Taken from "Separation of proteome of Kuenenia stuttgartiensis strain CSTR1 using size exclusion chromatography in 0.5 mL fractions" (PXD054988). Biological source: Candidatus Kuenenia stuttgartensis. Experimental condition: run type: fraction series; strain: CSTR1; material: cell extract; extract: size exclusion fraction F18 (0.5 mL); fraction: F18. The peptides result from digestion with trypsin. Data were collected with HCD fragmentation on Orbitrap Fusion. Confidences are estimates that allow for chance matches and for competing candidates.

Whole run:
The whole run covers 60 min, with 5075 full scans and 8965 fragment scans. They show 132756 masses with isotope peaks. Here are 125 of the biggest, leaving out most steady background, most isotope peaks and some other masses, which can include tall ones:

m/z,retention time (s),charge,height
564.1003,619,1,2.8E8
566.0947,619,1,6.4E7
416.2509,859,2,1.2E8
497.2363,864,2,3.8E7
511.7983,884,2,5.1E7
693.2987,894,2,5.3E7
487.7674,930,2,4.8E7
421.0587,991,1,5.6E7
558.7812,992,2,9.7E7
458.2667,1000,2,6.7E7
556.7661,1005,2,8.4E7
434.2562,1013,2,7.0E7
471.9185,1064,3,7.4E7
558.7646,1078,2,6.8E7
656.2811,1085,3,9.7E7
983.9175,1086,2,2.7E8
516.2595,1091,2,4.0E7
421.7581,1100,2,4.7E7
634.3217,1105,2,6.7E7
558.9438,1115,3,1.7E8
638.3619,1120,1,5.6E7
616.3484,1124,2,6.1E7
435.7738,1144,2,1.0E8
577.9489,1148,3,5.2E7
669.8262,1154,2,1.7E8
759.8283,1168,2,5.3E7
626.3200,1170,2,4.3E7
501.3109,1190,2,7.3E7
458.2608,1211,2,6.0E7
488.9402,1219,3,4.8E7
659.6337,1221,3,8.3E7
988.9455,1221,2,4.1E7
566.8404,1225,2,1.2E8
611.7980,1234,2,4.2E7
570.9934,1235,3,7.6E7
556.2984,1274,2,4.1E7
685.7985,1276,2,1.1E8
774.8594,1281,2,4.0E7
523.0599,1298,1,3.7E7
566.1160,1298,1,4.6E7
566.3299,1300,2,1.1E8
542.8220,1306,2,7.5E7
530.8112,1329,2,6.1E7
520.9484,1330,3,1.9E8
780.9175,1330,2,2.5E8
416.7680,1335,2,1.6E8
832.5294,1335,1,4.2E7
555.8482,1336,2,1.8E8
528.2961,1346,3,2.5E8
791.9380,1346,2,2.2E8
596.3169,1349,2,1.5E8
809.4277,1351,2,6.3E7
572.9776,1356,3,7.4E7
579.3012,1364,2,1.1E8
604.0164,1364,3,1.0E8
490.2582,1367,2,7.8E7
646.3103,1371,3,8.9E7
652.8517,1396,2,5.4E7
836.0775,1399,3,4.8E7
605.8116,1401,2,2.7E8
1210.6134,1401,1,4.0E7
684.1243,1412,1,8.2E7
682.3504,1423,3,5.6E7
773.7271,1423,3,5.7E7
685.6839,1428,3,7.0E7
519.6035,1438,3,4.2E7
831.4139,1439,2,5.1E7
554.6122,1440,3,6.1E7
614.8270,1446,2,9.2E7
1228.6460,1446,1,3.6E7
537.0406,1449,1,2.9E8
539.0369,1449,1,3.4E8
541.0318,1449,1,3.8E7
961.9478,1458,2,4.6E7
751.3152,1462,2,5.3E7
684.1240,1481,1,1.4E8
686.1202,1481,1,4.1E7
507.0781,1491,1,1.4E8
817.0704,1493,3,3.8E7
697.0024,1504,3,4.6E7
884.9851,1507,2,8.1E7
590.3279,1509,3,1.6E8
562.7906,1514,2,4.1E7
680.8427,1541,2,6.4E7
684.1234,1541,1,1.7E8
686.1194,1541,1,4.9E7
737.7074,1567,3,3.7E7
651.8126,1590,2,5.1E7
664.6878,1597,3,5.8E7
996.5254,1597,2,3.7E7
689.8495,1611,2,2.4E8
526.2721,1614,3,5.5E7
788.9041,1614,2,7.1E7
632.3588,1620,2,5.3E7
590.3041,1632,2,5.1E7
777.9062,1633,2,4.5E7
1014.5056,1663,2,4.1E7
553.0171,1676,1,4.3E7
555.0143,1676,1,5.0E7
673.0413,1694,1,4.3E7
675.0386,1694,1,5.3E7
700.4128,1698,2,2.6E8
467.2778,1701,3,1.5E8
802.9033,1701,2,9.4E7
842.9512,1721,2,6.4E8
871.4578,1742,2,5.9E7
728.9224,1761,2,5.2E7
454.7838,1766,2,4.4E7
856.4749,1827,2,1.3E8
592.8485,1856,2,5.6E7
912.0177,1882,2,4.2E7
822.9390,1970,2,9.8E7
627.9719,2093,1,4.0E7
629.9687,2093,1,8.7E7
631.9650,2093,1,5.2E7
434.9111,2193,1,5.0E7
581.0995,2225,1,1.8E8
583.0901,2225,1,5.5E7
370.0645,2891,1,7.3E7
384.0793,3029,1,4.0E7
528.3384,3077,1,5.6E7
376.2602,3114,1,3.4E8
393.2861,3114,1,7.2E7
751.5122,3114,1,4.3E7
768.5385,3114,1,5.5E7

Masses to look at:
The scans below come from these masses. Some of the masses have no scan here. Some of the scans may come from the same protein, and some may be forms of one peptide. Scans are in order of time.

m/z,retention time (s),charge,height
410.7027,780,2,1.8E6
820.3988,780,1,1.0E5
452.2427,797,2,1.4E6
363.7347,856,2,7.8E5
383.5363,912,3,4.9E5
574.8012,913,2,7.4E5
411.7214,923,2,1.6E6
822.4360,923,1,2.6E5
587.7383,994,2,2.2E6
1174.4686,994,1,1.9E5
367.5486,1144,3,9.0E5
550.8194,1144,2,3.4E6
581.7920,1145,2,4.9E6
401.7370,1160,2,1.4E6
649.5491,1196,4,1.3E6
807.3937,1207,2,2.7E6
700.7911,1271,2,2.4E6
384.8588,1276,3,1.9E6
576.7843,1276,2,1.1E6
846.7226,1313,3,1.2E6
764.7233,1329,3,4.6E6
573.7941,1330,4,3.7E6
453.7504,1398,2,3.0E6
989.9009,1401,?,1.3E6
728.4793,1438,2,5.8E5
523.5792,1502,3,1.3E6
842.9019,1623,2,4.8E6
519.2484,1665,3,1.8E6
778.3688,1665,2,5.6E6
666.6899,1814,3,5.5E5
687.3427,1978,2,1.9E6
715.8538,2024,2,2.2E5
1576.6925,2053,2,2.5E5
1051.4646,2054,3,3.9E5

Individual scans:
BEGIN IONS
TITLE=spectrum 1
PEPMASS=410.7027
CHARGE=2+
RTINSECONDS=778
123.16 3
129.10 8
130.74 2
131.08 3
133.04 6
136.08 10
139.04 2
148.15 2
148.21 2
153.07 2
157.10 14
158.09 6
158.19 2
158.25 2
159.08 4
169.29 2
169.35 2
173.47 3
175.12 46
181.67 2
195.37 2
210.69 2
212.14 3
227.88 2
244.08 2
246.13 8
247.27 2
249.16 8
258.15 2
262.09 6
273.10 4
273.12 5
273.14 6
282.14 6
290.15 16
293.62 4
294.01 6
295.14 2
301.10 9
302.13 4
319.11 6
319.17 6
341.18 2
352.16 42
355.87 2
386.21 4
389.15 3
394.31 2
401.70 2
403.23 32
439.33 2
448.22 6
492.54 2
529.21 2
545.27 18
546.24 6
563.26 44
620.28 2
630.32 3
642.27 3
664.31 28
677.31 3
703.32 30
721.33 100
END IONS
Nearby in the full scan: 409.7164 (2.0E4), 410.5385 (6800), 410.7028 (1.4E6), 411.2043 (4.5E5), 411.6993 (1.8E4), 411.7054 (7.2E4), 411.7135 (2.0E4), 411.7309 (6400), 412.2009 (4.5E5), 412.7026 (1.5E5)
Likeliest peptide: VGTC[Carbamidomethyl]IDR (secure, 99%)
Protein: Dissimilatory sulfite reductase (Desulfoviridin), alpha and beta subunits (asrC, Q1Q5M8, Kuenenia stuttgartiensis)
Fragment assignments: y6 at 721.33, y1 at 175.12, y4 at 563.26, y6-H2O^2+ at 352.16, y3 at 403.23, y6-H2O at 703.32, y5 at 664.31, y2 at 290.15, b2 at 157.10, internal GTC[Carbamidomethyl]-H2O at 301.10, a2 at 129.10, internal GTC[Carbamidomethyl] at 319.11, internal TC[Carbamidomethyl] at 262.09, immonium C(cam) at 133.04, y4-NH3 at 546.24, y1-NH3 at 158.09, y4^2+ at 282.14, y2-NH3 at 273.12, internal GT at 159.08, y3-NH3 at 386.21, internal GT-CO at 131.08, internal C[Carbamidomethyl]ID at 389.15, b3 at 258.15, precursor-H2O^2+ at 401.70, internal TC[Carbamidomethyl]-H2O at 244.08

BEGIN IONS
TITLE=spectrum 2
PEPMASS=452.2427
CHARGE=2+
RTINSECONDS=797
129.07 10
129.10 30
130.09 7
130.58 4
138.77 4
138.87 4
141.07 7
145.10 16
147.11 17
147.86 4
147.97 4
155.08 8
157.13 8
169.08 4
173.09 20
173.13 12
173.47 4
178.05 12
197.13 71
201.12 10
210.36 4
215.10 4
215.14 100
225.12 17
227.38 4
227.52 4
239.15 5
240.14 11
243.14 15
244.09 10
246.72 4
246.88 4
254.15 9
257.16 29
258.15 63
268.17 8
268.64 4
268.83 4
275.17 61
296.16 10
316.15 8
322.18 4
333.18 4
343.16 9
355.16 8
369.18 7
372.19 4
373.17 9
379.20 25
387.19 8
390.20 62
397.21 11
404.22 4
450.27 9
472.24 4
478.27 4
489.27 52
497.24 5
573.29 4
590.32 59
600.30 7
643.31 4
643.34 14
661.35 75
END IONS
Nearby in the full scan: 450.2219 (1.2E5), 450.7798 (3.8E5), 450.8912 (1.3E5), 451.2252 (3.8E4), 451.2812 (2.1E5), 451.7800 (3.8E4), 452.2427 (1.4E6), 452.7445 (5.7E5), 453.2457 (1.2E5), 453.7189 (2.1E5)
Likeliest peptide: ELATVDQK (secure, 99%)
Protein: Dissimilatory sulfite reductase (Desulfoviridin), alpha and beta subunits (asrC, Q1Q5M8, Kuenenia stuttgartiensis)
Fragment assignments: a2 at 215.14, y6 at 661.35, y2-NH3 at 258.15, y3 at 390.20, y2 at 275.17, y5 at 590.32, y4 at 489.27, y1-H2O at 129.10, y2-H2O at 257.16, internal AT at 173.09, b2-H2O at 225.12, y1 at 147.11, internal AT-CO at 145.10, b2 at 243.14, y6-H2O at 643.34, internal TV-CO at 173.13, b4-H2O at 397.21, internal DQ at 244.09, internal TV at 201.12, b3-H2O at 296.16, internal VDQ at 343.16, y3-NH3 at 373.17, internal AT-H2O at 155.08, internal TVD at 316.15, internal ATVD at 387.19, y1-NH3 at 130.09, y6-H2O^2+ at 322.18, internal VD at 215.10, y4-NH3 at 472.24, y3-H2O at 372.19, y5-NH3 at 573.29

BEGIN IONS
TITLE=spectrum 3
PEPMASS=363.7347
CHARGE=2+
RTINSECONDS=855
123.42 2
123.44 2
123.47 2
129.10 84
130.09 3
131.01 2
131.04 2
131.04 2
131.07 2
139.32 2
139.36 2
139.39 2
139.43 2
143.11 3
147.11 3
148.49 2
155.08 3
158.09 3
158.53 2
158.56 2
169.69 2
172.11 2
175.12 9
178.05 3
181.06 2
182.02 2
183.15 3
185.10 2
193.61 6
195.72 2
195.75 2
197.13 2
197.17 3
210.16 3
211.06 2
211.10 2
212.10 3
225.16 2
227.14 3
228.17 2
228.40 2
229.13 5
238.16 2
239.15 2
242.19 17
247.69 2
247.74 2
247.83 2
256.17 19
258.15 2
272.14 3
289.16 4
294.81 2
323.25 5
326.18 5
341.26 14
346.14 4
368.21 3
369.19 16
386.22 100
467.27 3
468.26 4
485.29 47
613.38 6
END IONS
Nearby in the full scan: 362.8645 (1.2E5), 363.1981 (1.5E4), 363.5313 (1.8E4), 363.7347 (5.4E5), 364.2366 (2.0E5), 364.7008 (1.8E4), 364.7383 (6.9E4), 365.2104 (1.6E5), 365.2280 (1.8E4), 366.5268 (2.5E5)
Likeliest peptide: LKVPGGR (secure, 99%)
Protein: Dissimilatory sulfite reductase (Desulfoviridin), alpha and beta subunits (asrC, Q1Q5M8, Kuenenia stuttgartiensis)
Fragment assignments: y4 at 386.22, y5 at 485.29, b2 at 242.19, y4-NH3 at 369.19, b3 at 341.26, y1 at 175.12, y6 at 613.38, y4^2+ at 193.61, b3-H2O at 323.25, y5-NH3 at 468.26, y3 at 289.16, y4-H2O at 368.21, y3-NH3 at 272.14, y1-NH3 at 158.09, internal PG at 155.08, internal PGG at 212.10, internal KV at 228.17, internal VP at 197.13, b2-NH3 at 225.16

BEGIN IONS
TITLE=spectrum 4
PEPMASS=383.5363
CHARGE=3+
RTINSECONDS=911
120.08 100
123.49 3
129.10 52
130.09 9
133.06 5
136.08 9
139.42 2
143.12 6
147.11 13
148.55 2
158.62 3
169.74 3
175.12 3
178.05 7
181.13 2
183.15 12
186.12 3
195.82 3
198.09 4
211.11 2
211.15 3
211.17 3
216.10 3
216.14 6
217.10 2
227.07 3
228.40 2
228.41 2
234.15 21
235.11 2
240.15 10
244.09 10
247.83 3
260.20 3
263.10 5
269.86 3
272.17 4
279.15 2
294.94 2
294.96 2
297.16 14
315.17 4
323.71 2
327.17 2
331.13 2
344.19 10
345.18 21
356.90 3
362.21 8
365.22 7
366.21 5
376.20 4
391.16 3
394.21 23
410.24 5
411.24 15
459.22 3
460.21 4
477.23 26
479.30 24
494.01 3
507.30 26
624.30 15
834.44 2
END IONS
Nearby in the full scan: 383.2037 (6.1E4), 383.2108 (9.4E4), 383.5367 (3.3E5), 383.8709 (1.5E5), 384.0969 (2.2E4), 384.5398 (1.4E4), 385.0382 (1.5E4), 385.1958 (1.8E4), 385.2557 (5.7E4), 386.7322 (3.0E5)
Likeliest peptide: EGKPIFDQSK (secure, 99%)
Protein: Dissimilatory sulfite reductase (Desulfoviridin), alpha and beta subunits (asrC, Q1Q5M8, Kuenenia stuttgartiensis)
Fragment assignments: immonium F at 120.08, y1-H2O at 129.10, b5-H2O at 507.30, y4 at 477.23, y2 at 234.15, y3-NH3 at 345.18, y5 at 624.30, b3-H2O at 297.16, y1 at 147.11, internal PI-CO at 183.15, y3-H2O at 344.19, internal DQ at 244.09, y1-NH3 at 130.09, y3 at 362.21, y2-H2O at 216.14, internal FD at 263.10, b3 at 315.17, y4-NH3 at 460.21, internal QS-H2O at 198.09, internal PI at 211.15, y4-H2O at 459.22, internal QS at 216.10, internal GK at 186.12, internal FDQ at 391.16, internal DQS at 331.13, y7 at 834.44, internal FD-CO at 235.11

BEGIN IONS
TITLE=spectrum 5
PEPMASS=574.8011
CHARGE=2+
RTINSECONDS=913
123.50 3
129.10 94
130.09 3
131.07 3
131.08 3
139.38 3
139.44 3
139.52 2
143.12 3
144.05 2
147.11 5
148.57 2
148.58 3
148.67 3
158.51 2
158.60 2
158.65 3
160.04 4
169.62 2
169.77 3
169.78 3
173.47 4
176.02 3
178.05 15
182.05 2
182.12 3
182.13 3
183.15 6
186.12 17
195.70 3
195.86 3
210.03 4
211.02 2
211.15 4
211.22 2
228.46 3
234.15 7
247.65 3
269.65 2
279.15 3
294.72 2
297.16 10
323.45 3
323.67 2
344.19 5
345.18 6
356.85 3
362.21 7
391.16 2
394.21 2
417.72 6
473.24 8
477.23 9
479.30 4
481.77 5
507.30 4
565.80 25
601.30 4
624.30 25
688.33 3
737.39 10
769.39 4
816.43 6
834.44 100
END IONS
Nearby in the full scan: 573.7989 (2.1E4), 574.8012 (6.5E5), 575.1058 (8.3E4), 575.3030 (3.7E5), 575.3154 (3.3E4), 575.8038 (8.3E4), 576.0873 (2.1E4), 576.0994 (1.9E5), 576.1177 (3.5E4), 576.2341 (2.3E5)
Same neutral mass as scan 4, in a different charge state and at about the same time. The peaks in common include scan 4's y1, y2, y3, y4, y5 and y7.
Likeliest peptide: EGKPIFDQSK (secure, 99%)
Protein: Dissimilatory sulfite reductase (Desulfoviridin), alpha and beta subunits (asrC, Q1Q5M8, Kuenenia stuttgartiensis)
Fragment assignments: y7 at 834.44, y1-H2O at 129.10, y5 at 624.30, precursor-H2O^2+ at 565.80, internal GK at 186.12, y6 at 737.39, b3-H2O at 297.16, y4 at 477.23, internal PIFD at 473.24, y2 at 234.15, y3 at 362.21, internal PI-CO at 183.15, y7^2+ at 417.72, y7-H2O at 816.43, y3-NH3 at 345.18, y1 at 147.11, y8^2+ at 481.77, y3-H2O at 344.19, internal PIFDQ at 601.30, internal PI at 211.15, b5-H2O at 507.30, b7-H2O at 769.39, y1-NH3 at 130.09, internal PIFDQS at 688.33, b4-H2O at 394.21, internal FDQ at 391.16

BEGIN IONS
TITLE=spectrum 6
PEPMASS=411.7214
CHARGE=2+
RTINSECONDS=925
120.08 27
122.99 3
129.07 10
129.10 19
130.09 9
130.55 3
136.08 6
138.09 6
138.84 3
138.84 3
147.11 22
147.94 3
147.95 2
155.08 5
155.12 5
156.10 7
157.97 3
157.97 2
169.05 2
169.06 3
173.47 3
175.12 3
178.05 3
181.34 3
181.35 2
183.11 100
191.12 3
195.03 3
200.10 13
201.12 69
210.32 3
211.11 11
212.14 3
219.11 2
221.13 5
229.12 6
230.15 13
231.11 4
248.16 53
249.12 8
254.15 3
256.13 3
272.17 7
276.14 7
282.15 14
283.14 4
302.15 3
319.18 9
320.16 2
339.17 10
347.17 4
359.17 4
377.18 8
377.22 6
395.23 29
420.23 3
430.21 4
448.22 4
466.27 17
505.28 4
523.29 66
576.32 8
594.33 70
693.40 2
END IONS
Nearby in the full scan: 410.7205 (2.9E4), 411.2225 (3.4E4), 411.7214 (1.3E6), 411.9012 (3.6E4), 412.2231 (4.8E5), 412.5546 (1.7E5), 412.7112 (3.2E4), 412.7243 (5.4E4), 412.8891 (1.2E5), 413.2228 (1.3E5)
Likeliest peptide: EVAGAFTK (secure, 99%)
Protein: Dissimilatory sulfite reductase (Desulfoviridin), alpha and beta subunits (asrC, Q1Q5M8, Kuenenia stuttgartiensis)
Fragment assignments: y6 at 594.33, a2 at 201.12, y5 at 523.29, y2 at 248.16, y3 at 395.23, immonium F at 120.08, y1 at 147.11, y1-H2O at 129.10, y4 at 466.27, b3-H2O at 282.15, internal AGA at 200.10, y2-H2O at 230.15, b2-H2O at 211.11, b4-H2O at 339.17, internal AG at 129.07, y1-NH3 at 130.09, internal FT at 249.12, y6-H2O at 576.32, internal GAFT at 377.18, internal GAF at 276.14, b2 at 229.12, y3-H2O at 377.22, internal FT-CO at 221.13, internal FT-H2O at 231.11, y5-H2O at 505.28, internal AGAF at 347.17, internal AFT-H2O at 302.15, internal AF-CO at 191.12, internal AF at 219.11, y7 at 693.40, internal AFT at 320.16

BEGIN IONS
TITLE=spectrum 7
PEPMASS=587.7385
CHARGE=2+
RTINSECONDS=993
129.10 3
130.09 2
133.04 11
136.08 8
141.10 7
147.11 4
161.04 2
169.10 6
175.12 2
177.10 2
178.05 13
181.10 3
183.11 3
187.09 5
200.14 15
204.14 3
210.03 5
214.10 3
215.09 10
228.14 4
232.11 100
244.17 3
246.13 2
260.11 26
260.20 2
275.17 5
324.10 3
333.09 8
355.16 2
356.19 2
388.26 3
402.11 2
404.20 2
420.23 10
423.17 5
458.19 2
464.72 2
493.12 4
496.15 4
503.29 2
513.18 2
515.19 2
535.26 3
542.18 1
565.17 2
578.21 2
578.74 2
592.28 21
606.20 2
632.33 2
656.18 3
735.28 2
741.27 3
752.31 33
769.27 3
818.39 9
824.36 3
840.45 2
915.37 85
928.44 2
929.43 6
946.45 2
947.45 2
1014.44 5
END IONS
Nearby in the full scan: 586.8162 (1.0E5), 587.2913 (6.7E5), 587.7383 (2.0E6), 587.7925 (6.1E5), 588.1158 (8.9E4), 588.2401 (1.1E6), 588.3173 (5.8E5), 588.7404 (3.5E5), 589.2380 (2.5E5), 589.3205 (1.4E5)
Likeliest peptide: C[Carbamidomethyl]VYC[Carbamidomethyl]GDC[Carbamidomethyl]IK (secure, 99%)
Protein: Dissimilatory sulfite reductase (Desulfoviridin), alpha and beta subunits (asrC, Q1Q5M8, Kuenenia stuttgartiensis)
Fragment assignments: a2 at 232.11, y7 at 915.37, y6 at 752.31, b2 at 260.11, y5 at 592.28, a1 at 133.04, y3 at 420.23, immonium Y at 136.08, internal C[Carbamidomethyl]GD at 333.09, y8 at 1014.44, b3 at 423.17, y1 at 147.11, internal YC[Carbamidomethyl]GD at 496.15, internal C[Carbamidomethyl]GDC[Carbamidomethyl] at 493.12, internal YC[Carbamidomethyl] at 324.10, y1-H2O at 129.10, y4 at 535.26, y1-NH3 at 130.09, precursor-H2O^2+ at 578.74, y2 at 260.20, y7^2+ at 458.19, y6-NH3 at 735.28

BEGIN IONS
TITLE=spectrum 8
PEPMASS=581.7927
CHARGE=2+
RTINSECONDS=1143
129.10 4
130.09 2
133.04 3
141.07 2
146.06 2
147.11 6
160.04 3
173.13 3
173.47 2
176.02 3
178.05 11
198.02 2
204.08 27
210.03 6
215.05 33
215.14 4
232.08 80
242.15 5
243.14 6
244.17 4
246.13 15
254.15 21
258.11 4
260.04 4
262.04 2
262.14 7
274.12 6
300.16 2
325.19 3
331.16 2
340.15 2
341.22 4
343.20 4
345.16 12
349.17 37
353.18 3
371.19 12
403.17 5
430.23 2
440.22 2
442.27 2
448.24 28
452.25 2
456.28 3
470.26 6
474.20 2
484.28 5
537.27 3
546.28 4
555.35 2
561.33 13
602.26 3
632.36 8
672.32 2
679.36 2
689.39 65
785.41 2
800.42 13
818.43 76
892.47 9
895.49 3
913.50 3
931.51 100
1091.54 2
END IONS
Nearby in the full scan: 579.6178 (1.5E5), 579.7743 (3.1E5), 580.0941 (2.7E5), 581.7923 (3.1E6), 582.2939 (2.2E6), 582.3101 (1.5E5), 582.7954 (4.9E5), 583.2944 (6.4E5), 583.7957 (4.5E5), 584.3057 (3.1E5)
Likeliest peptide: AC[Carbamidomethyl]LEGAIVSDK (secure, 99%)
Protein: Dissimilatory sulfite reductase (Desulfoviridin), alpha and beta subunits (asrC, Q1Q5M8, Kuenenia stuttgartiensis)
Fragment assignments: y9 at 931.51, b2 at 232.08, y8 at 818.43, y7 at 689.39, y3 at 349.17, y4 at 448.24, a2 at 204.08, internal C[Carbamidomethyl]L-CO at 246.13, y8-H2O at 800.42, y5 at 561.33, internal LEGA at 371.19, b3 at 345.16, y6 at 632.36, y2 at 262.14, internal C[Carbamidomethyl]L at 274.12, y1 at 147.11, internal LE at 243.14, internal GAI at 242.15, internal C[Carbamidomethyl]LE at 403.17, internal EGA at 258.11, y1-H2O at 129.10, internal GAIV at 341.22, y10^2+ at 546.28, internal LE-CO at 215.14, y10-H2O^2+ at 537.27, immonium C(cam) at 133.04, y9-H2O at 913.50, b6 at 602.26, y4-H2O at 430.23, b4 at 474.20, y1-NH3 at 130.09, internal LEG at 300.16, y3-H2O at 331.16, y10 at 1091.54

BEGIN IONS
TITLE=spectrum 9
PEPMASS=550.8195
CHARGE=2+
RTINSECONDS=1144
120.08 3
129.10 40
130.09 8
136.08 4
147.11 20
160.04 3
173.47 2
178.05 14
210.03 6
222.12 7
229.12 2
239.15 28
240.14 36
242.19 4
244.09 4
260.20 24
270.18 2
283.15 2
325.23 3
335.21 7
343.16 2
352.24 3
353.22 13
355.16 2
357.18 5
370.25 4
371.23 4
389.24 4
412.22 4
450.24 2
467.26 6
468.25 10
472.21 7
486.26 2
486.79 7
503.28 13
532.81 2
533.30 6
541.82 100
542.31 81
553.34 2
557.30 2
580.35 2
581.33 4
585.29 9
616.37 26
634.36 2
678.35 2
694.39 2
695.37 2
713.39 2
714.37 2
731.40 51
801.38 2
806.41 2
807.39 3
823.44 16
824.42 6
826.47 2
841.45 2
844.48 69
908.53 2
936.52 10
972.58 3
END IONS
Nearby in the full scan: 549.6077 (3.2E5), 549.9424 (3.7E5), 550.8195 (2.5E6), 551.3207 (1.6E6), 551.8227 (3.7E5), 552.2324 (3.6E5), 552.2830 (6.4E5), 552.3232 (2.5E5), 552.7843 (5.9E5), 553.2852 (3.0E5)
Likeliest peptide: QKIDLNELK (secure, 99%)
Protein: Dissimilatory sulfite reductase (Desulfoviridin), alpha and beta subunits (asrC, Q1Q5M8, Kuenenia stuttgartiensis)
Fragment assignments: precursor-H2O^2+ at 541.82, precursor-NH3^2+ at 542.31, y7 at 844.48, y6 at 731.40, y1-H2O at 129.10, b2-NH3 at 240.14, b2-H2O at 239.15, y5 at 616.37, y2 at 260.20, y1 at 147.11, b7-H2O at 823.44, b3-NH3 at 353.22, y4 at 503.28, b4-NH3 at 468.25, b8-H2O at 936.52, y1-NH3 at 130.09, y8^2+ at 486.79, internal DLNE at 472.21, b4-H2O at 467.26, b7-NH3 at 824.42, internal LNE at 357.18, b3 at 370.25, y3 at 389.24, b5-NH3 at 581.33, b7-H2O^2+ at 412.22, y2-H2O at 242.19, y3-H2O at 371.23, internal NE at 244.09, y8 at 972.58, b3-H2O at 352.24, b7 at 841.45, b5-H2O at 580.35, b6-H2O at 694.39, y4-NH3 at 486.26, y7-H2O at 826.47, internal ID at 229.12, y6-H2O at 713.39, b6-NH3 at 695.37, y6-NH3 at 714.37, internal DLN at 343.16

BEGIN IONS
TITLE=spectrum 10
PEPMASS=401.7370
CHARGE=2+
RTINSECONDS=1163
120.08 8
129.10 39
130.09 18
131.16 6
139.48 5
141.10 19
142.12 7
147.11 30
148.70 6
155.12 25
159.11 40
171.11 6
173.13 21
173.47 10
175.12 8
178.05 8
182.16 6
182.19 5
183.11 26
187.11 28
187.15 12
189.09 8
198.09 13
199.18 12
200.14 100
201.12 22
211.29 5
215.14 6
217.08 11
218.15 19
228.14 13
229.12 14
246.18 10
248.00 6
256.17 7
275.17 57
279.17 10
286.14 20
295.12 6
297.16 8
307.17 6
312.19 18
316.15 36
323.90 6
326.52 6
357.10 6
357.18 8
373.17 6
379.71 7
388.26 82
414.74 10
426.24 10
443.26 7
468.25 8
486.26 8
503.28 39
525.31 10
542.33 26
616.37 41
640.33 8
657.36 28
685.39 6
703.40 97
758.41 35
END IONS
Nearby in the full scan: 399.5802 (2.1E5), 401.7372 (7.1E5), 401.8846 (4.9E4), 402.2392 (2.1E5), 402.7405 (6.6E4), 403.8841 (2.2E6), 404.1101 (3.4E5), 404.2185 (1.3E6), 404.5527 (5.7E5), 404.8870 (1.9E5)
Likeliest peptide: no peptide assigned

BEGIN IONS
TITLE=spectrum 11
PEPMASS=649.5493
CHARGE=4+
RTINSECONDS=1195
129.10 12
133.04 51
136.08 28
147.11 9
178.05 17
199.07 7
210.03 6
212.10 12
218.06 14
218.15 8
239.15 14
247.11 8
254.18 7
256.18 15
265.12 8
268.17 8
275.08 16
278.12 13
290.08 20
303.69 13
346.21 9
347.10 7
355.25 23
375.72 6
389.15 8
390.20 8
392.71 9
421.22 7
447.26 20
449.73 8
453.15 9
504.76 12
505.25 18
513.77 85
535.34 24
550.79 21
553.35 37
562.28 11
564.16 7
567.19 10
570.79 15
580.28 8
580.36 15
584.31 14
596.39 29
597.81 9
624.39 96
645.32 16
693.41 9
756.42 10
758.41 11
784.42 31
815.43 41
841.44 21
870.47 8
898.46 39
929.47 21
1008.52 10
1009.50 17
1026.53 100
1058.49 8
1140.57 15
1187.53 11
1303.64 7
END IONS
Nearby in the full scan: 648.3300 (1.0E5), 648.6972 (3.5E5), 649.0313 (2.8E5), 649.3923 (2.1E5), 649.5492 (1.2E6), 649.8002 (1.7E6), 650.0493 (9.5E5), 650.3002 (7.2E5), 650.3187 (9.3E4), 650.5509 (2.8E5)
Likeliest peptide: unknown

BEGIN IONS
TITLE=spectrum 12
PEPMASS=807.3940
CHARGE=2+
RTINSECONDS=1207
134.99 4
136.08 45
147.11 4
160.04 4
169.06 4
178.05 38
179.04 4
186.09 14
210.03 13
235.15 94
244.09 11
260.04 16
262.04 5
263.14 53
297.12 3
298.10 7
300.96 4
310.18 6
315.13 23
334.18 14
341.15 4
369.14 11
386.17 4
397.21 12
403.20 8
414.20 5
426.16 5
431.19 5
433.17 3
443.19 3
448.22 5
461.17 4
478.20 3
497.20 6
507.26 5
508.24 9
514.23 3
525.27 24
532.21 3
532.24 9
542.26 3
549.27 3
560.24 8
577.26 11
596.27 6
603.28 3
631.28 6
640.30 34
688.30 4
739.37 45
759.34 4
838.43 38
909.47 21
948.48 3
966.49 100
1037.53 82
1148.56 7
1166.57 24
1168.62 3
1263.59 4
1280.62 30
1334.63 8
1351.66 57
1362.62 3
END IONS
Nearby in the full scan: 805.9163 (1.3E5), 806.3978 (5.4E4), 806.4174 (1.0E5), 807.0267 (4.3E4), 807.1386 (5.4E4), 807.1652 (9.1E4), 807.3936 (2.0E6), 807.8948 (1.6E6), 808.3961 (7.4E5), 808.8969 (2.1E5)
Likeliest peptide: YVANEAGAVVDQSYK (secure, 99%)
Protein: Putative (Monoheme) protein (KsCSTR_07950, A0A6G7GLE7, Kuenenia stuttgartiensis)
Fragment assignments: y9 at 966.49, a2 at 235.15, y10 at 1037.53, y13 at 1351.66, b2 at 263.14, immonium Y at 136.08, y6 at 739.37, y7 at 838.43, y5 at 640.30, y12 at 1280.62, y11 at 1166.57, y4 at 525.27, internal ANE at 315.13, y8 at 909.47, b3 at 334.18, internal AN at 186.09, y3 at 397.21, b5 at 577.26, internal NE at 244.09, y4-NH3 at 508.24, y13-NH3 at 1334.63, b5-NH3 at 560.24, y11-H2O at 1148.56, b6-NH3 at 631.28, y2 at 310.18, b4 at 448.22, b4-NH3 at 431.19, internal VANE at 414.20, y4-H2O at 507.26, b7-NH3 at 688.30, internal ANEA at 386.17, b8-NH3 at 759.34, y1 at 147.11, y12-NH3 at 1263.59, y9-H2O at 948.48, a5 at 549.27, internal ANE-H2O at 297.12

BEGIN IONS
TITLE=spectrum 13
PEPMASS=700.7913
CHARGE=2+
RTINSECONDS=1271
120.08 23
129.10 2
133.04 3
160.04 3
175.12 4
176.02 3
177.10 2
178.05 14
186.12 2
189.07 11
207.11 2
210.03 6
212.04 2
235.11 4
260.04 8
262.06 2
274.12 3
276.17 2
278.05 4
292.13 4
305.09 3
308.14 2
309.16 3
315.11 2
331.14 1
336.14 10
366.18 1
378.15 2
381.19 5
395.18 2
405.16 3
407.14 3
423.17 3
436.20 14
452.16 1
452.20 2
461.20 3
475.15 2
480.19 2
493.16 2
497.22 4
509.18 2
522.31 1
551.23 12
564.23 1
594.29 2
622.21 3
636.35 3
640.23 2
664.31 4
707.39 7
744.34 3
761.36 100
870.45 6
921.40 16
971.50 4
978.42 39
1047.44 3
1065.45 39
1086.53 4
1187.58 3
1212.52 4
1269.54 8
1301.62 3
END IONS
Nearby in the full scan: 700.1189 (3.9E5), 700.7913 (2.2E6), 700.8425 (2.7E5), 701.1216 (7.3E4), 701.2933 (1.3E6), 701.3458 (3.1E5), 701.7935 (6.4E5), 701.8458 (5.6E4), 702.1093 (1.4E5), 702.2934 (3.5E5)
Likeliest peptide: MGFSGC[Carbamidomethyl]PIDC[Carbamidomethyl]TR (secure, 99%)
Protein: Dissimilatory sulfite reductase (Desulfoviridin), alpha and beta subunits (asrC, Q1Q5M8, Kuenenia stuttgartiensis)
Fragment assignments: y6 at 761.36, y9 at 1065.45, y8 at 978.42, immonium F at 120.08, y7 at 921.40, y3 at 436.20, y4 at 551.23, b2 at 189.07, b3 at 336.14, y11 at 1269.54, y6^2+ at 381.19, y5 at 664.31, internal GFS at 292.13, internal FS at 235.11, y10 at 1212.52, y1 at 175.12, immonium C(cam) at 133.04, internal SGC[Carbamidomethyl] at 305.09, b4 at 423.17, y6-NH3 at 744.34, b4-H2O at 405.16, y7^2+ at 461.20, b6-H2O at 622.21, internal GFS-H2O at 274.12, y9-H2O at 1047.44, y2 at 276.17, internal FS-CO at 207.11, b6 at 640.23, a3 at 308.14, b5 at 480.19, y7-H2O^2+ at 452.20, a4 at 395.18, internal GC[Carbamidomethyl]P at 315.11, internal FSGC[Carbamidomethyl] at 452.16

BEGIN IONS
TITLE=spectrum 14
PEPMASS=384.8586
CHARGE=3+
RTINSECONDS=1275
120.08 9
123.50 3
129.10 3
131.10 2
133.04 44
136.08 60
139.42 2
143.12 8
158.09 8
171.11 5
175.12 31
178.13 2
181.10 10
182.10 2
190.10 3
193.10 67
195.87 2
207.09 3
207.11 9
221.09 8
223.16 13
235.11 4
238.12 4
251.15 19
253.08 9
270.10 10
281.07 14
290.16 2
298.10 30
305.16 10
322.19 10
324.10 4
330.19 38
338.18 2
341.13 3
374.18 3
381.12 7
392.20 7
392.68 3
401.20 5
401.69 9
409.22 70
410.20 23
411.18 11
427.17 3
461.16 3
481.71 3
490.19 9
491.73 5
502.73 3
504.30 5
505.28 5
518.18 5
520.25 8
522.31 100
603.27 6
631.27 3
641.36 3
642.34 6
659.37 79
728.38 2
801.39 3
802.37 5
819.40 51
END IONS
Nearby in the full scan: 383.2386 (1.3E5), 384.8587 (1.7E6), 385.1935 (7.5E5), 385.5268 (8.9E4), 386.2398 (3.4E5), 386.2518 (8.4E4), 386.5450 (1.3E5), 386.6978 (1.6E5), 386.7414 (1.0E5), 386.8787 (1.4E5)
Likeliest peptide: LGYC[Carbamidomethyl]HLSFR (secure, 99%)
Protein: Dissimilatory sulfite reductase (Desulfoviridin), alpha and beta subunits (asrC, Q1Q5M8, Kuenenia stuttgartiensis)
Fragment assignments: y4 at 522.31, y5 at 659.37, y3 at 409.22, internal GY-CO at 193.10, immonium Y at 136.08, y6 at 819.40, immonium C(cam) at 133.04, y5^2+ at 330.19, y1 at 175.12, internal C[Carbamidomethyl]H at 298.10, y6^2+ at 410.20, internal HL at 251.15, internal HL-CO at 223.16, internal C[Carbamidomethyl]HL at 411.18, y2 at 322.19, internal C[Carbamidomethyl]H-CO at 270.10, y2-NH3 at 305.16, y6-NH3^2+ at 401.69, internal SF-CO at 207.11, immonium F at 120.08, y8^2+ at 520.25, y1-NH3 at 158.09, internal GY at 221.09, a2 at 143.12, internal GYC[Carbamidomethyl] at 381.12, y3-NH3 at 392.20, y5-NH3 at 642.34, a5 at 603.27, y6-H2O^2+ at 401.20, b2 at 171.11, y6-NH3 at 802.37, internal GYC[Carbamidomethyl]H at 518.18, y4-H2O at 504.30, y4-NH3 at 505.28, y7^2+ at 491.73, internal SF at 235.11, internal YC[Carbamidomethyl] at 324.10, b5 at 631.27, internal YC[Carbamidomethyl]H at 461.16, y6-H2O at 801.39, y5-H2O at 641.36, internal HLS at 338.18

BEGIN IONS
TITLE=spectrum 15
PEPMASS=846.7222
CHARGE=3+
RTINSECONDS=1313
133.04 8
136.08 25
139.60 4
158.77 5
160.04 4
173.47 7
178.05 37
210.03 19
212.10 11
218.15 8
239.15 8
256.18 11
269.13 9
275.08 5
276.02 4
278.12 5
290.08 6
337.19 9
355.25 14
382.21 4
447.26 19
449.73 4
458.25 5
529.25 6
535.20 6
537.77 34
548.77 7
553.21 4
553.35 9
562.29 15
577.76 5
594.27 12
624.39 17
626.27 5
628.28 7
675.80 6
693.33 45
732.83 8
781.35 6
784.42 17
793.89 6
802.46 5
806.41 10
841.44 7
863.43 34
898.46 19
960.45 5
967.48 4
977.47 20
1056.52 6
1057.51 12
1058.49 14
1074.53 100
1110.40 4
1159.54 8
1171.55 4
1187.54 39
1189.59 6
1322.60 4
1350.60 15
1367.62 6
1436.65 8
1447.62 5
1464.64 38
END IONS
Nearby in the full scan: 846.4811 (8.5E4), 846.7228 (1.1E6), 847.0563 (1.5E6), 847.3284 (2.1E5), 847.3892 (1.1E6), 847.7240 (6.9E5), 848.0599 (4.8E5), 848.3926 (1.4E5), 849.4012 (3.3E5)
Likeliest peptide: VRVPTAC[Carbamidomethyl]GGC[Carbamidomethyl]EYNPNGIMDTQAK (secure, 99%)
Protein: Dissimilatory sulfite reductase (Desulfoviridin), alpha and beta subunits (asrC, Q1Q5M8, Kuenenia stuttgartiensis)
Fragment assignments: y10 at 1074.53, y6 at 693.33, b11 at 1187.54, b13 at 1464.64, y10^2+ at 537.77, y8 at 863.43, immonium Y at 136.08, y9 at 977.47, y4 at 447.26, b9 at 898.46, b6 at 624.39, b7 at 784.42, b12 at 1350.60, y5 at 562.29, b10 at 1058.49, b3 at 355.25, b11^2+ at 594.27, y10-NH3 at 1057.51, b2 at 256.18, internal NP at 212.10, y7 at 806.41, b5 at 553.35, internal PNG at 269.13, b13^2+ at 732.83, a13 at 1436.65, a11 at 1159.54, y2 at 218.15, b2-NH3 at 239.15, immonium C(cam) at 133.04, b8 at 841.44, internal PNGIMD at 628.28, b12^2+ at 675.80, b14^2+ at 781.35, y10-NH3^2+ at 529.25, y10-H2O at 1056.52, internal C[Carbamidomethyl]E at 290.08, y9-NH3 at 960.45, internal C[Carbamidomethyl]GG at 275.08, b13-NH3 at 1447.62, internal YN at 278.12, internal PNGI at 382.21, b9^2+ at 449.73, y11-NH3 at 1171.55, a12 at 1322.60

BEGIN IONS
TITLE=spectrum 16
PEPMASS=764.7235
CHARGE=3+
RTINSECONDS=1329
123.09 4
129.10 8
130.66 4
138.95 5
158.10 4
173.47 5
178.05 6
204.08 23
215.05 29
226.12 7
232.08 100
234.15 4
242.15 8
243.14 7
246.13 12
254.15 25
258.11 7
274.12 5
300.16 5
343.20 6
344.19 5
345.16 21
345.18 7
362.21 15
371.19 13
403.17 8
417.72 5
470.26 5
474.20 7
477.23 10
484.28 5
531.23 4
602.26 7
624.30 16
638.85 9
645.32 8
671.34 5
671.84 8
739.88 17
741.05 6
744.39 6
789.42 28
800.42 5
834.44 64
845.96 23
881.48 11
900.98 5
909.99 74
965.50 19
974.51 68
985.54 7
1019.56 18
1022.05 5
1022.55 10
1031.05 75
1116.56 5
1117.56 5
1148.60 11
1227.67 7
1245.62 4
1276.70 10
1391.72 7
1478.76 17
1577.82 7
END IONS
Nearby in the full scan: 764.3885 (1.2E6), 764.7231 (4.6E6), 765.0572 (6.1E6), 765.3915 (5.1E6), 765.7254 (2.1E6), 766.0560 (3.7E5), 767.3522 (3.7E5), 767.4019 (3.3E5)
Against scan 8, the neutral mass is about 1129.58 Da heavier. Shared peaks include scan 8's b2, b3, b4 and b6. Shifted by that mass: that scan's y1 to 1276.70 (y11 here), y2 to 1391.72 (y12 here), y3 to 1478.76 (y13 here), y4 to 1577.82 (y14 here).
Likeliest peptide: AC[Carbamidomethyl]LEGAIVSDKEGKPIFDQSK (secure, 99%)
Protein: Dissimilatory sulfite reductase (Desulfoviridin), alpha and beta subunits (asrC, Q1Q5M8, Kuenenia stuttgartiensis)
Fragment assignments: b2 at 232.08, y19^2+ at 1031.05, y17^2+ at 909.99, y18^2+ at 974.51, y7 at 834.44, y14^2+ at 789.42, a2 at 204.08, y15^2+ at 845.96, b3 at 345.16, y18-H2O^2+ at 965.50, y9 at 1019.56, y13^2+ at 739.88, y13 at 1478.76, y5 at 624.30, y3 at 362.21, internal LEGA at 371.19, internal C[Carbamidomethyl]L-CO at 246.13, y10 at 1148.60, y16^2+ at 881.48, y4 at 477.23, y11 at 1276.70, y19-NH3^2+ at 1022.55, y11^2+ at 638.85, y1-H2O at 129.10, internal GAI at 242.15, internal C[Carbamidomethyl]LE at 403.17, y3-NH3 at 345.18, b4 at 474.20, y12 at 1391.72, internal EGA at 258.11, internal LE at 243.14, b6 at 602.26, y14 at 1577.82, y20^3+ at 741.05, y7^2+ at 417.72, internal C[Carbamidomethyl]L at 274.12, y17-H2O^2+ at 900.98, internal LEG at 300.16, y19-H2O^2+ at 1022.05, y3-H2O at 344.19, y2 at 234.15, b5 at 531.23

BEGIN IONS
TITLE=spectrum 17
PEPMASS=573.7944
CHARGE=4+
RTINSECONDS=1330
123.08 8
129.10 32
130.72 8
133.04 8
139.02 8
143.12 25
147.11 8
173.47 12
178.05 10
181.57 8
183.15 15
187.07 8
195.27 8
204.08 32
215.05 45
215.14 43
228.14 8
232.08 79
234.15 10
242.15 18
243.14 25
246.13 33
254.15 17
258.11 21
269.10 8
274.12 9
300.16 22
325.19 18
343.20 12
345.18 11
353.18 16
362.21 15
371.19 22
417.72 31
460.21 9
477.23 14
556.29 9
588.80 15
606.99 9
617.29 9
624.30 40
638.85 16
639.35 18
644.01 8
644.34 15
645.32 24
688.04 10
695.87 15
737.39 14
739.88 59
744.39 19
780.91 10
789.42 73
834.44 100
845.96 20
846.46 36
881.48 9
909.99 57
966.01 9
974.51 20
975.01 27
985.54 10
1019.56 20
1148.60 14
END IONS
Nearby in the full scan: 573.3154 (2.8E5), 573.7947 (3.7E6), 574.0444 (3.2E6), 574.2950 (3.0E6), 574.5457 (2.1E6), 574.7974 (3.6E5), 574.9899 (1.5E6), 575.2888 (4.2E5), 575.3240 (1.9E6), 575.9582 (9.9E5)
Same neutral mass as scan 16, at another charge and at about the same time. The peaks in common include that scan's y10, y11^2+, y13^2+, y14^2+, y15^2+, y16^2+, y17^2+ and y18^2+.
Likeliest peptide: AC[Carbamidomethyl]LEGAIVSDKEGKPIFDQSK (secure, 99%)
Protein: Dissimilatory sulfite reductase (Desulfoviridin), alpha and beta subunits (asrC, Q1Q5M8, Kuenenia stuttgartiensis)
Fragment assignments: y7 at 834.44, b2 at 232.08, y14^2+ at 789.42, y13^2+ at 739.88, y17^2+ at 909.99, internal LE-CO at 215.14, y5 at 624.30, y15^2+ 13C at 846.46, internal C[Carbamidomethyl]L-CO at 246.13, y1-H2O at 129.10, a2 at 204.08, y7^2+ at 417.72, y18^2+ 13C at 975.01, internal LE at 243.14, internal LEGA at 371.19, internal LEG at 300.16, internal EGA at 258.11, y9 at 1019.56, y15^2+ at 845.96, y18^2+ at 974.51, y11^2+ 13C at 639.35, internal GAI at 242.15, y11^2+ at 638.85, y3 at 362.21, y6 at 737.39, y4 at 477.23, y10 at 1148.60, y3-NH3 at 345.18, y2 at 234.15, y4-NH3 at 460.21, y16^2+ at 881.48, y18-NH3^2+ at 966.01, internal C[Carbamidomethyl]L at 274.12, y17^3+ at 606.99, immonium C(cam) at 133.04, y1 at 147.11, internal EG at 187.07

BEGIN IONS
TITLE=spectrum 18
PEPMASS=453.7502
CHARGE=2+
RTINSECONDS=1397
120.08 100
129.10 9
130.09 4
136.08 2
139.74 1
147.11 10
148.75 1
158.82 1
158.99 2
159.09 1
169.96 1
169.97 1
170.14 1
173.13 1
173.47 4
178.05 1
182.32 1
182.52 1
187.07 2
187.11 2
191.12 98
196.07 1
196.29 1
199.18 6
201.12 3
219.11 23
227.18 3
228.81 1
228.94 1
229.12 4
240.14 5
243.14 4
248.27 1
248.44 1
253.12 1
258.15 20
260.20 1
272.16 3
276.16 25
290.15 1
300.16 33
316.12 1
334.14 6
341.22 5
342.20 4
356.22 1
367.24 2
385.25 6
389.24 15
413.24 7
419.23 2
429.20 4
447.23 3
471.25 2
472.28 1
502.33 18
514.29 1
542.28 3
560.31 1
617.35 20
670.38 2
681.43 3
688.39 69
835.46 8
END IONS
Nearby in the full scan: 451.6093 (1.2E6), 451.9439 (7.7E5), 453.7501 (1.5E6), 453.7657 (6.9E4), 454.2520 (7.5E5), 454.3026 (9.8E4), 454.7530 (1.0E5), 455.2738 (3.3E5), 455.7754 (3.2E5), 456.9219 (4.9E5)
Likeliest peptide: AFADLIEK (secure, 99%)
Protein: Putative (Monoheme) protein (KsCSTR_07950, A0A6G7GLE7, Kuenenia stuttgartiensis)
Fragment assignments: immonium F at 120.08, a2 at 191.12, y6 at 688.39, internal ADL at 300.16, y2 at 276.16, b2 at 219.11, y5 at 617.35, y2-H2O at 258.15, y4 at 502.33, y3 at 389.24, y1 at 147.11, y1-H2O at 129.10, y7 at 835.46, internal ADLI at 413.24, internal FAD at 334.14, internal LI-CO at 199.18, internal DL at 229.12, y1-NH3 at 130.09, internal IE at 243.14, internal DLI at 342.20, internal FADL at 447.23, internal LI at 227.18, internal DL-CO at 201.12, y6-H2O at 670.38, internal AD at 187.07, internal DLIE at 471.25, internal LIE at 356.22, b3 at 290.15

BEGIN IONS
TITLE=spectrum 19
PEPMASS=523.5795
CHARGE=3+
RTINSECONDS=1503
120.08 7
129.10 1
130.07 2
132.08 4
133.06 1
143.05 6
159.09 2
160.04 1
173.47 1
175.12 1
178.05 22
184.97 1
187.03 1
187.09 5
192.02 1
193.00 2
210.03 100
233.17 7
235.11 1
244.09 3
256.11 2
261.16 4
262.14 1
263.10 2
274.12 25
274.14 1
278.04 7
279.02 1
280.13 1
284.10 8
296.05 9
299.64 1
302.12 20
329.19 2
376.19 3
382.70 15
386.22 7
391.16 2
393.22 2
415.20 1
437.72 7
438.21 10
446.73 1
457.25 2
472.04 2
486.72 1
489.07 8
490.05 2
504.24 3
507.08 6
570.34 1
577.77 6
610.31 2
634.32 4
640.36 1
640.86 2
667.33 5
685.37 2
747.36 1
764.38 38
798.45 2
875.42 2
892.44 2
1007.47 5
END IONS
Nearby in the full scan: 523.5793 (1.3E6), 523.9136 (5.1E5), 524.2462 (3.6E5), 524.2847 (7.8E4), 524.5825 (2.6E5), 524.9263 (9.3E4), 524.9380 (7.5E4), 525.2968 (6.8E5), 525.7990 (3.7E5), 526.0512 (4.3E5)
Likeliest peptide: DWLFDQPGSHGPGR (secure, 99%)
Protein: Putative (Monoheme) protein (KsCSTR_07950, A0A6G7GLE7, Kuenenia stuttgartiensis)
Fragment assignments: y8 at 764.38, a2 at 274.12, b2 at 302.12, y8^2+ at 382.70, y9-NH3^2+ at 438.21, b2-H2O at 284.10, y4 at 386.22, immonium F at 120.08, internal LF-CO at 233.17, y9-H2O^2+ at 437.72, y11^2+ at 577.77, y7 at 667.33, y10 at 1007.47, y12^2+ at 634.32, internal LF at 261.16, y10^2+ at 504.24, internal DQ at 244.09, internal LFD at 376.19, internal FD at 263.10, y9 at 892.44, y3 at 329.19, internal FDQ at 391.16, y9-NH3 at 875.42, y6 at 610.31, immonium W at 159.09, b3 at 415.20, y1 at 175.12, internal FD-CO at 235.11, y9^2+ at 446.73, y5^2+ at 262.14, y8-NH3 at 747.36

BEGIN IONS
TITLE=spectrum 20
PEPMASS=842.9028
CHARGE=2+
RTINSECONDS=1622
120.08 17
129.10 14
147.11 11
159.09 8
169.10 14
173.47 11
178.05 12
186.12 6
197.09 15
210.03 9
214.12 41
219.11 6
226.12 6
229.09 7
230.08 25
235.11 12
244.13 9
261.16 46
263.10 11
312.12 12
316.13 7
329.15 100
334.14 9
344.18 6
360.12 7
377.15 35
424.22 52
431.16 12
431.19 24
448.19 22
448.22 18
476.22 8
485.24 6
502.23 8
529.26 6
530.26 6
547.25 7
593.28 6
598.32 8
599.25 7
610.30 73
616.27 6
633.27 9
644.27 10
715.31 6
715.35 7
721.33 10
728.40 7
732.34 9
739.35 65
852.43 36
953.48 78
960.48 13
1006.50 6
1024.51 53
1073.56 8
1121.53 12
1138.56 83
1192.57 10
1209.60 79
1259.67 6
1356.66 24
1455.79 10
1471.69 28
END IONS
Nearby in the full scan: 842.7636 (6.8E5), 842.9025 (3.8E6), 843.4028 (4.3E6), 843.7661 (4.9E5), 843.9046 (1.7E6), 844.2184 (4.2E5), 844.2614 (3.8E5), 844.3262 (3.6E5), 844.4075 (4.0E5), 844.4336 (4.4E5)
Likeliest peptide: VNDFANATIEWYNK (secure, 99%)
Protein: Dissimilatory sulfite reductase (Desulfoviridin), alpha and beta subunits (asrC, Q1Q5M8, Kuenenia stuttgartiensis)
Fragment assignments: b3 at 329.15, y9 at 1138.56, y10 at 1209.60, y7 at 953.48, y4 at 610.30, y5 at 739.35, y8 at 1024.51, y3 at 424.22, y2 at 261.16, b2 at 214.12, y6 at 852.43, internal NDF at 377.15, y12 at 1471.69, internal ND at 230.08, y11 at 1356.66, internal NDFA at 448.19, a4 at 448.22, immonium F at 120.08, b2-NH3 at 197.09, y1-H2O at 129.10, b3-NH3 at 312.12, y9-NH3 at 1121.53, internal DF-CO at 235.11, y1 at 147.11, internal DF at 263.10, y5-H2O at 721.33, b6-NH3 at 644.27, y10-NH3 at 1192.57, internal DFA at 334.14, b7 at 732.34, y2-NH3 at 244.13, b4 at 476.22, immonium W at 159.09, internal EW at 316.13, b5 at 547.25, internal FA at 219.11, b7-NH3 at 715.31, internal TIEW at 530.26, y8-H2O at 1006.50, a2 at 186.12, y4-NH3 at 593.28, internal TIE at 344.18

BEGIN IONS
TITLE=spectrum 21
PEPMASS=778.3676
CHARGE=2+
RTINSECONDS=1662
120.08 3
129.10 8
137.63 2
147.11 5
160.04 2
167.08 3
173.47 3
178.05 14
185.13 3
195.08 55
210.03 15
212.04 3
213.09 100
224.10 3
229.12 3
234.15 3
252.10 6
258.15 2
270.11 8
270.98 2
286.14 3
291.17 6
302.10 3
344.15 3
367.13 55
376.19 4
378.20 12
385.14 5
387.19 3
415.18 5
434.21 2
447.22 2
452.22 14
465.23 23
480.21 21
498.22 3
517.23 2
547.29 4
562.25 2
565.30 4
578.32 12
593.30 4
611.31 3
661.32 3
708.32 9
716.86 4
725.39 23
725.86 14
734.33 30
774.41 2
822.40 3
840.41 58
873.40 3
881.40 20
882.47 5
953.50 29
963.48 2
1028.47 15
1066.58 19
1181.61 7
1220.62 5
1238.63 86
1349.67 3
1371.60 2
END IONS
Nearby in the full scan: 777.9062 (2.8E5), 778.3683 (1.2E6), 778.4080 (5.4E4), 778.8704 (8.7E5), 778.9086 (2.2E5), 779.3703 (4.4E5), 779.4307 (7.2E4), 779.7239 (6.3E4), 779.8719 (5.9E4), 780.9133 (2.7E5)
Likeliest peptide: LADDLFFPC[Carbamidomethyl]SQSR (probable, 90%)
Protein: Similar to NADH dehydrogenase I chain F (1st module) EC: 1.6.5.3 (NuoF, Q1PZQ6, Kuenenia stuttgartiensis)
Fragment assignments: y6 at 734.33, y7 at 881.40, y8 at 1028.47, b4 at 415.18, b7 at 822.40, b2 at 185.13, a4 at 387.19, immonium F at 120.08, y11 at 1371.60

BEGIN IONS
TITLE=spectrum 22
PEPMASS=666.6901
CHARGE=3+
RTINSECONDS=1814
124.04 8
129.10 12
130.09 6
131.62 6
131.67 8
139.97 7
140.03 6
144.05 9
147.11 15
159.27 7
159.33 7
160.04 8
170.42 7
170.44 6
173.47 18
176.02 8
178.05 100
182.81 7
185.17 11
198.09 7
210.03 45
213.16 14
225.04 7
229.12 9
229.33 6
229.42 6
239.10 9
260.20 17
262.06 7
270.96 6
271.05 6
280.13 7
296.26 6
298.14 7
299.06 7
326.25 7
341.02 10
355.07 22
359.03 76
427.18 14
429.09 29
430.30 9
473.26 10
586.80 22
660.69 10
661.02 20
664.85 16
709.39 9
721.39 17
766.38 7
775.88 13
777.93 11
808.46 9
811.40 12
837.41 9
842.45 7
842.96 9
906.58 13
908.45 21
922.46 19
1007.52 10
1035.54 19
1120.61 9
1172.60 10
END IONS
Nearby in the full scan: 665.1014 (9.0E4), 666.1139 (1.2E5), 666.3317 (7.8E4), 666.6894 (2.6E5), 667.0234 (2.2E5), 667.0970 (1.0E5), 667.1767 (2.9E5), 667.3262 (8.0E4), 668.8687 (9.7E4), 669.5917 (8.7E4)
Likeliest peptide: QSVEIIGVHIDDFDAVIK (secure, 99%)
Protein: Dissimilatory sulfite reductase (Desulfoviridin), alpha and beta subunits (asrC, Q1Q5M8, Kuenenia stuttgartiensis)
Fragment assignments: y10^2+ at 586.80, precursor-NH3^3+ at 661.02, y8 at 922.46, y9 at 1035.54, y2 at 260.20, y13^2+ at 721.39, y12^2+ at 664.85, y1 at 147.11, b4-NH3 at 427.18, b14-H2O^2+ at 775.88, b15-H2O^2+ at 811.40, y1-H2O at 129.10, y14^2+ at 777.93, precursor-H2O^3+ at 660.69, y10 at 1172.60, b9-H2O^2+ at 473.26, b8-H2O at 808.46, y15^2+ 13C at 842.96, y4 at 430.30, b7-H2O at 709.39, y15^2+ at 842.45, b2-H2O at 198.09, b3-NH3 at 298.14, y1-NH3 at 130.09

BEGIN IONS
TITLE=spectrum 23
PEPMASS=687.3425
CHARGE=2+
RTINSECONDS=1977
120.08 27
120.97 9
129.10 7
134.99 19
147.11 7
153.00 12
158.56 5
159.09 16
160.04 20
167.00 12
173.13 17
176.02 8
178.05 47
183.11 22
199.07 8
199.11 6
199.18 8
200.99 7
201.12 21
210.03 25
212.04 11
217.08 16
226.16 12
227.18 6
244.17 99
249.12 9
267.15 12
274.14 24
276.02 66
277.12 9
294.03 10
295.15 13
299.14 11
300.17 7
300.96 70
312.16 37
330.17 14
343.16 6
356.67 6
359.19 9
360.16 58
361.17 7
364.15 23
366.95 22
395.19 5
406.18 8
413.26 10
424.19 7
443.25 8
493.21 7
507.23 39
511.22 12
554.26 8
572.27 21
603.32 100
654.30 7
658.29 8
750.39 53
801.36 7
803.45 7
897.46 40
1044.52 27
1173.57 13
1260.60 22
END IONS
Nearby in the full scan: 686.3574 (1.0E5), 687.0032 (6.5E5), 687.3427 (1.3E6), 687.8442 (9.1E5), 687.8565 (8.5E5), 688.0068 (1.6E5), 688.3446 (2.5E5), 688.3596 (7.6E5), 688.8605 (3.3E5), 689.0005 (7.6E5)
Likeliest peptide: ISEFFFPFDPK (secure, 99%)
Protein: Putative (Monoheme) protein (KsCSTR_07950, A0A6G7GLE7, Kuenenia stuttgartiensis)
Fragment assignments: y5 at 603.32, y2 at 244.17, internal PFD at 360.16, y6 at 750.39, y7 at 897.46, internal FPFD at 507.23, b3-H2O at 312.16, y8 at 1044.52, immonium F at 120.08, internal SEF at 364.15, y10 at 1260.60, b2-H2O at 183.11, b2 at 201.12, a2 at 173.13, internal SE at 217.08, b3 at 330.17, internal FF at 295.15, y9 at 1173.57, y2-H2O at 226.16, internal SEFF at 511.22, internal FF-CO at 267.15, y3 at 359.19, internal EF at 277.12, internal EF-CO at 249.12, internal EFF-H2O at 406.18, internal SE-H2O at 199.07, y1 at 147.11, internal EFF at 424.19, y1-H2O at 129.10

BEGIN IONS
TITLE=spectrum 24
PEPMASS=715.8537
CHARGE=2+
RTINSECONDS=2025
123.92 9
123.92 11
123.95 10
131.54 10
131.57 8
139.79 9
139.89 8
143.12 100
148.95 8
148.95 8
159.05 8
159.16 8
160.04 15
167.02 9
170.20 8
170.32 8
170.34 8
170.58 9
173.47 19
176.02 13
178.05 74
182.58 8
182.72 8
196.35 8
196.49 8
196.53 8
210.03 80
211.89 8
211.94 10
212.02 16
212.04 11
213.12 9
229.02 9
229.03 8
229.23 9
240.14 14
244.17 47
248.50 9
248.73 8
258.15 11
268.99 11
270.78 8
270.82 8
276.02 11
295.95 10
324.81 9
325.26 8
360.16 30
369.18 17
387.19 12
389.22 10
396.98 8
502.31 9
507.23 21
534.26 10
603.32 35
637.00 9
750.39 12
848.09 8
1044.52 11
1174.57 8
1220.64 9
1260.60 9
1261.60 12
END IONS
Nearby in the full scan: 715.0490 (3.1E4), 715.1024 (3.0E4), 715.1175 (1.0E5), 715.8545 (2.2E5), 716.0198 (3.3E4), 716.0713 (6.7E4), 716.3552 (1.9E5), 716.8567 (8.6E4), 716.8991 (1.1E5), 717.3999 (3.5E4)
Against scan 23, this peptide measures about 57.02 Da heavier. The peaks in common include that scan's y2, y5, y6, y8 and y10. Shifted by that mass: that scan's b2 to 258.15, b3 to 387.19.
Likeliest peptide: [Carbamidomethyl]-ISEFFFPFDPK (probable, 90%)
Protein: Putative (Monoheme) protein (KsCSTR_07950, A0A6G7GLE7, Kuenenia stuttgartiensis)
Fragment assignments: a1 at 143.12, y2 at 244.17, y5 at 603.32, internal PFD at 360.16, internal FPFD at 507.23, b3-H2O at 369.18, b2-H2O at 240.14, y6 at 750.39, y10 13C at 1261.60, b3 at 387.19, b2 at 258.15, y8 at 1044.52, b4 at 534.26, y10 at 1260.60

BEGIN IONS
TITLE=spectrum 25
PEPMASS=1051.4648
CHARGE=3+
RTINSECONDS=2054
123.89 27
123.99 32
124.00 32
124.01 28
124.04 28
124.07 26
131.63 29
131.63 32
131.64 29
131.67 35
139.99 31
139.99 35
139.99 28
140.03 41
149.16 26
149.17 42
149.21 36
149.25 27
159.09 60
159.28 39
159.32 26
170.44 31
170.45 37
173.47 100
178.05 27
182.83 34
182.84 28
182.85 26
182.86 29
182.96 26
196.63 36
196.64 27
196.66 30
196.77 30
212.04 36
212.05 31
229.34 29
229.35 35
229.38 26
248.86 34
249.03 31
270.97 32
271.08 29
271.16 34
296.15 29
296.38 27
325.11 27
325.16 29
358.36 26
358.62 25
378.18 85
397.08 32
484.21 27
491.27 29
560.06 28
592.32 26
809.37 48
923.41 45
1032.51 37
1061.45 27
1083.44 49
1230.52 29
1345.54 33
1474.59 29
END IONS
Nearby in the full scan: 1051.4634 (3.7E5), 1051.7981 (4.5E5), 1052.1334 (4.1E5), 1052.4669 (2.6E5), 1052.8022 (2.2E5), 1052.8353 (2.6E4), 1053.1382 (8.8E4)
Likeliest peptide: ESDLGFQGVVYPVWTEDFC[Carbamidomethyl]NGC[Carbamidomethyl]TLC[Carbamidomethyl]AK (probable, 90%)
Protein: Dissimilatory sulfite reductase (Desulfoviridin), alpha and beta subunits (asrC, Q1Q5M8, Kuenenia stuttgartiensis)
Fragment assignments: y3 at 378.18, immonium W at 159.09, y9 at 1083.44, y7 at 809.37, y8 at 923.41, b10 at 1032.51, y11 at 1345.54, y12 at 1474.59, y4 at 491.27, y10 at 1230.52, b5-H2O at 484.21, y5 at 592.32

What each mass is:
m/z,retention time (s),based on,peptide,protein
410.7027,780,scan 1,VGTC[Carbamidomethyl]IDR,asrC
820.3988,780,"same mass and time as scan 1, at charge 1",VGTC[Carbamidomethyl]IDR,asrC
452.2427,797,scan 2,ELATVDQK,asrC
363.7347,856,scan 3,LKVPGGR,asrC
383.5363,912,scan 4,EGKPIFDQSK,asrC
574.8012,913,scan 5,EGKPIFDQSK,asrC
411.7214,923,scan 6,EVAGAFTK,asrC
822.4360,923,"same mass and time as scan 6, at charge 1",EVAGAFTK,asrC
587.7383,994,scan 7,C[Carbamidomethyl]VYC[Carbamidomethyl]GDC[Carbamidomethyl]IK,asrC
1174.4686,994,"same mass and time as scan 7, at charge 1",C[Carbamidomethyl]VYC[Carbamidomethyl]GDC[Carbamidomethyl]IK,asrC
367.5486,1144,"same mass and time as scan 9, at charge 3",QKIDLNELK,asrC
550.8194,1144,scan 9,QKIDLNELK,asrC
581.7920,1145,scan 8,AC[Carbamidomethyl]LEGAIVSDK,asrC
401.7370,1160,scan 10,no label,-
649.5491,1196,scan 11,no label,-
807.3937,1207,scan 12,YVANEAGAVVDQSYK,Putative (Monoheme) protein (A0A6G7GLE7)
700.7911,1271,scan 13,MGFSGC[Carbamidomethyl]PIDC[Carbamidomethyl]TR,asrC
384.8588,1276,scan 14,LGYC[Carbamidomethyl]HLSFR,asrC
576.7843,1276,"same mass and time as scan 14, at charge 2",LGYC[Carbamidomethyl]HLSFR,asrC
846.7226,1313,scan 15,VRVPTAC[Carbamidomethyl]GGC[Carbamidomethyl]EYNPNGIMDTQAK,asrC
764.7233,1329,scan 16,AC[Carbamidomethyl]LEGAIVSDKEGKPIFDQSK,asrC
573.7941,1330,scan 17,AC[Carbamidomethyl]LEGAIVSDKEGKPIFDQSK,asrC
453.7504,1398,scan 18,AFADLIEK,Putative (Monoheme) protein (A0A6G7GLE7)
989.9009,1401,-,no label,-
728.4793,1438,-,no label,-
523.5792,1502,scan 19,DWLFDQPGSHGPGR,Putative (Monoheme) protein (A0A6G7GLE7)
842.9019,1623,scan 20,VNDFANATIEWYNK,asrC
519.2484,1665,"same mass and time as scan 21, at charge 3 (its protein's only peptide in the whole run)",LADDLFFPC[Carbamidomethyl]SQSR,NuoF (rests on one peptide)
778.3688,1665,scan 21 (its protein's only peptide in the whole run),LADDLFFPC[Carbamidomethyl]SQSR,NuoF (rests on one peptide)
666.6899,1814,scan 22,QSVEIIGVHIDDFDAVIK,asrC
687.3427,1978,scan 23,ISEFFFPFDPK,Putative (Monoheme) protein (A0A6G7GLE7)
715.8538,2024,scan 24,[Carbamidomethyl]-ISEFFFPFDPK,Putative (Monoheme) protein (A0A6G7GLE7)
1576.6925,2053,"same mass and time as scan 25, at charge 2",ESDLGFQGVVYPVWTEDFC[Carbamidomethyl]NGC[Carbamidomethyl]TLC[Carbamidomethyl]AK,asrC
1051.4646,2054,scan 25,ESDLGFQGVVYPVWTEDFC[Carbamidomethyl]NGC[Carbamidomethyl]TLC[Carbamidomethyl]AK,asrC

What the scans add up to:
- Scans 1, 2, 3, 4, 5, 6, 7, 8, 9, 13, 14, 15, 16, 17, 20, 22 and 25: 15 peptides of Dissimilatory sulfite reductase (Desulfoviridin), alpha and beta subunits (asrC, Q1Q5M8, Kuenenia stuttgartiensis). These scans cover residues 8-16, 33-39, 58-92, 100-122, 141-152, 155-211, 252-265, 273-279 and 288-295 of its 296 residues.
- Scans 12, 18, 19, 23 and 24: 4 peptides of Putative (Monoheme) protein (KsCSTR_07950, A0A6G7GLE7, Kuenenia stuttgartiensis). These scans cover residues 72-97, 151-158 and 169-182 of its 182 residues.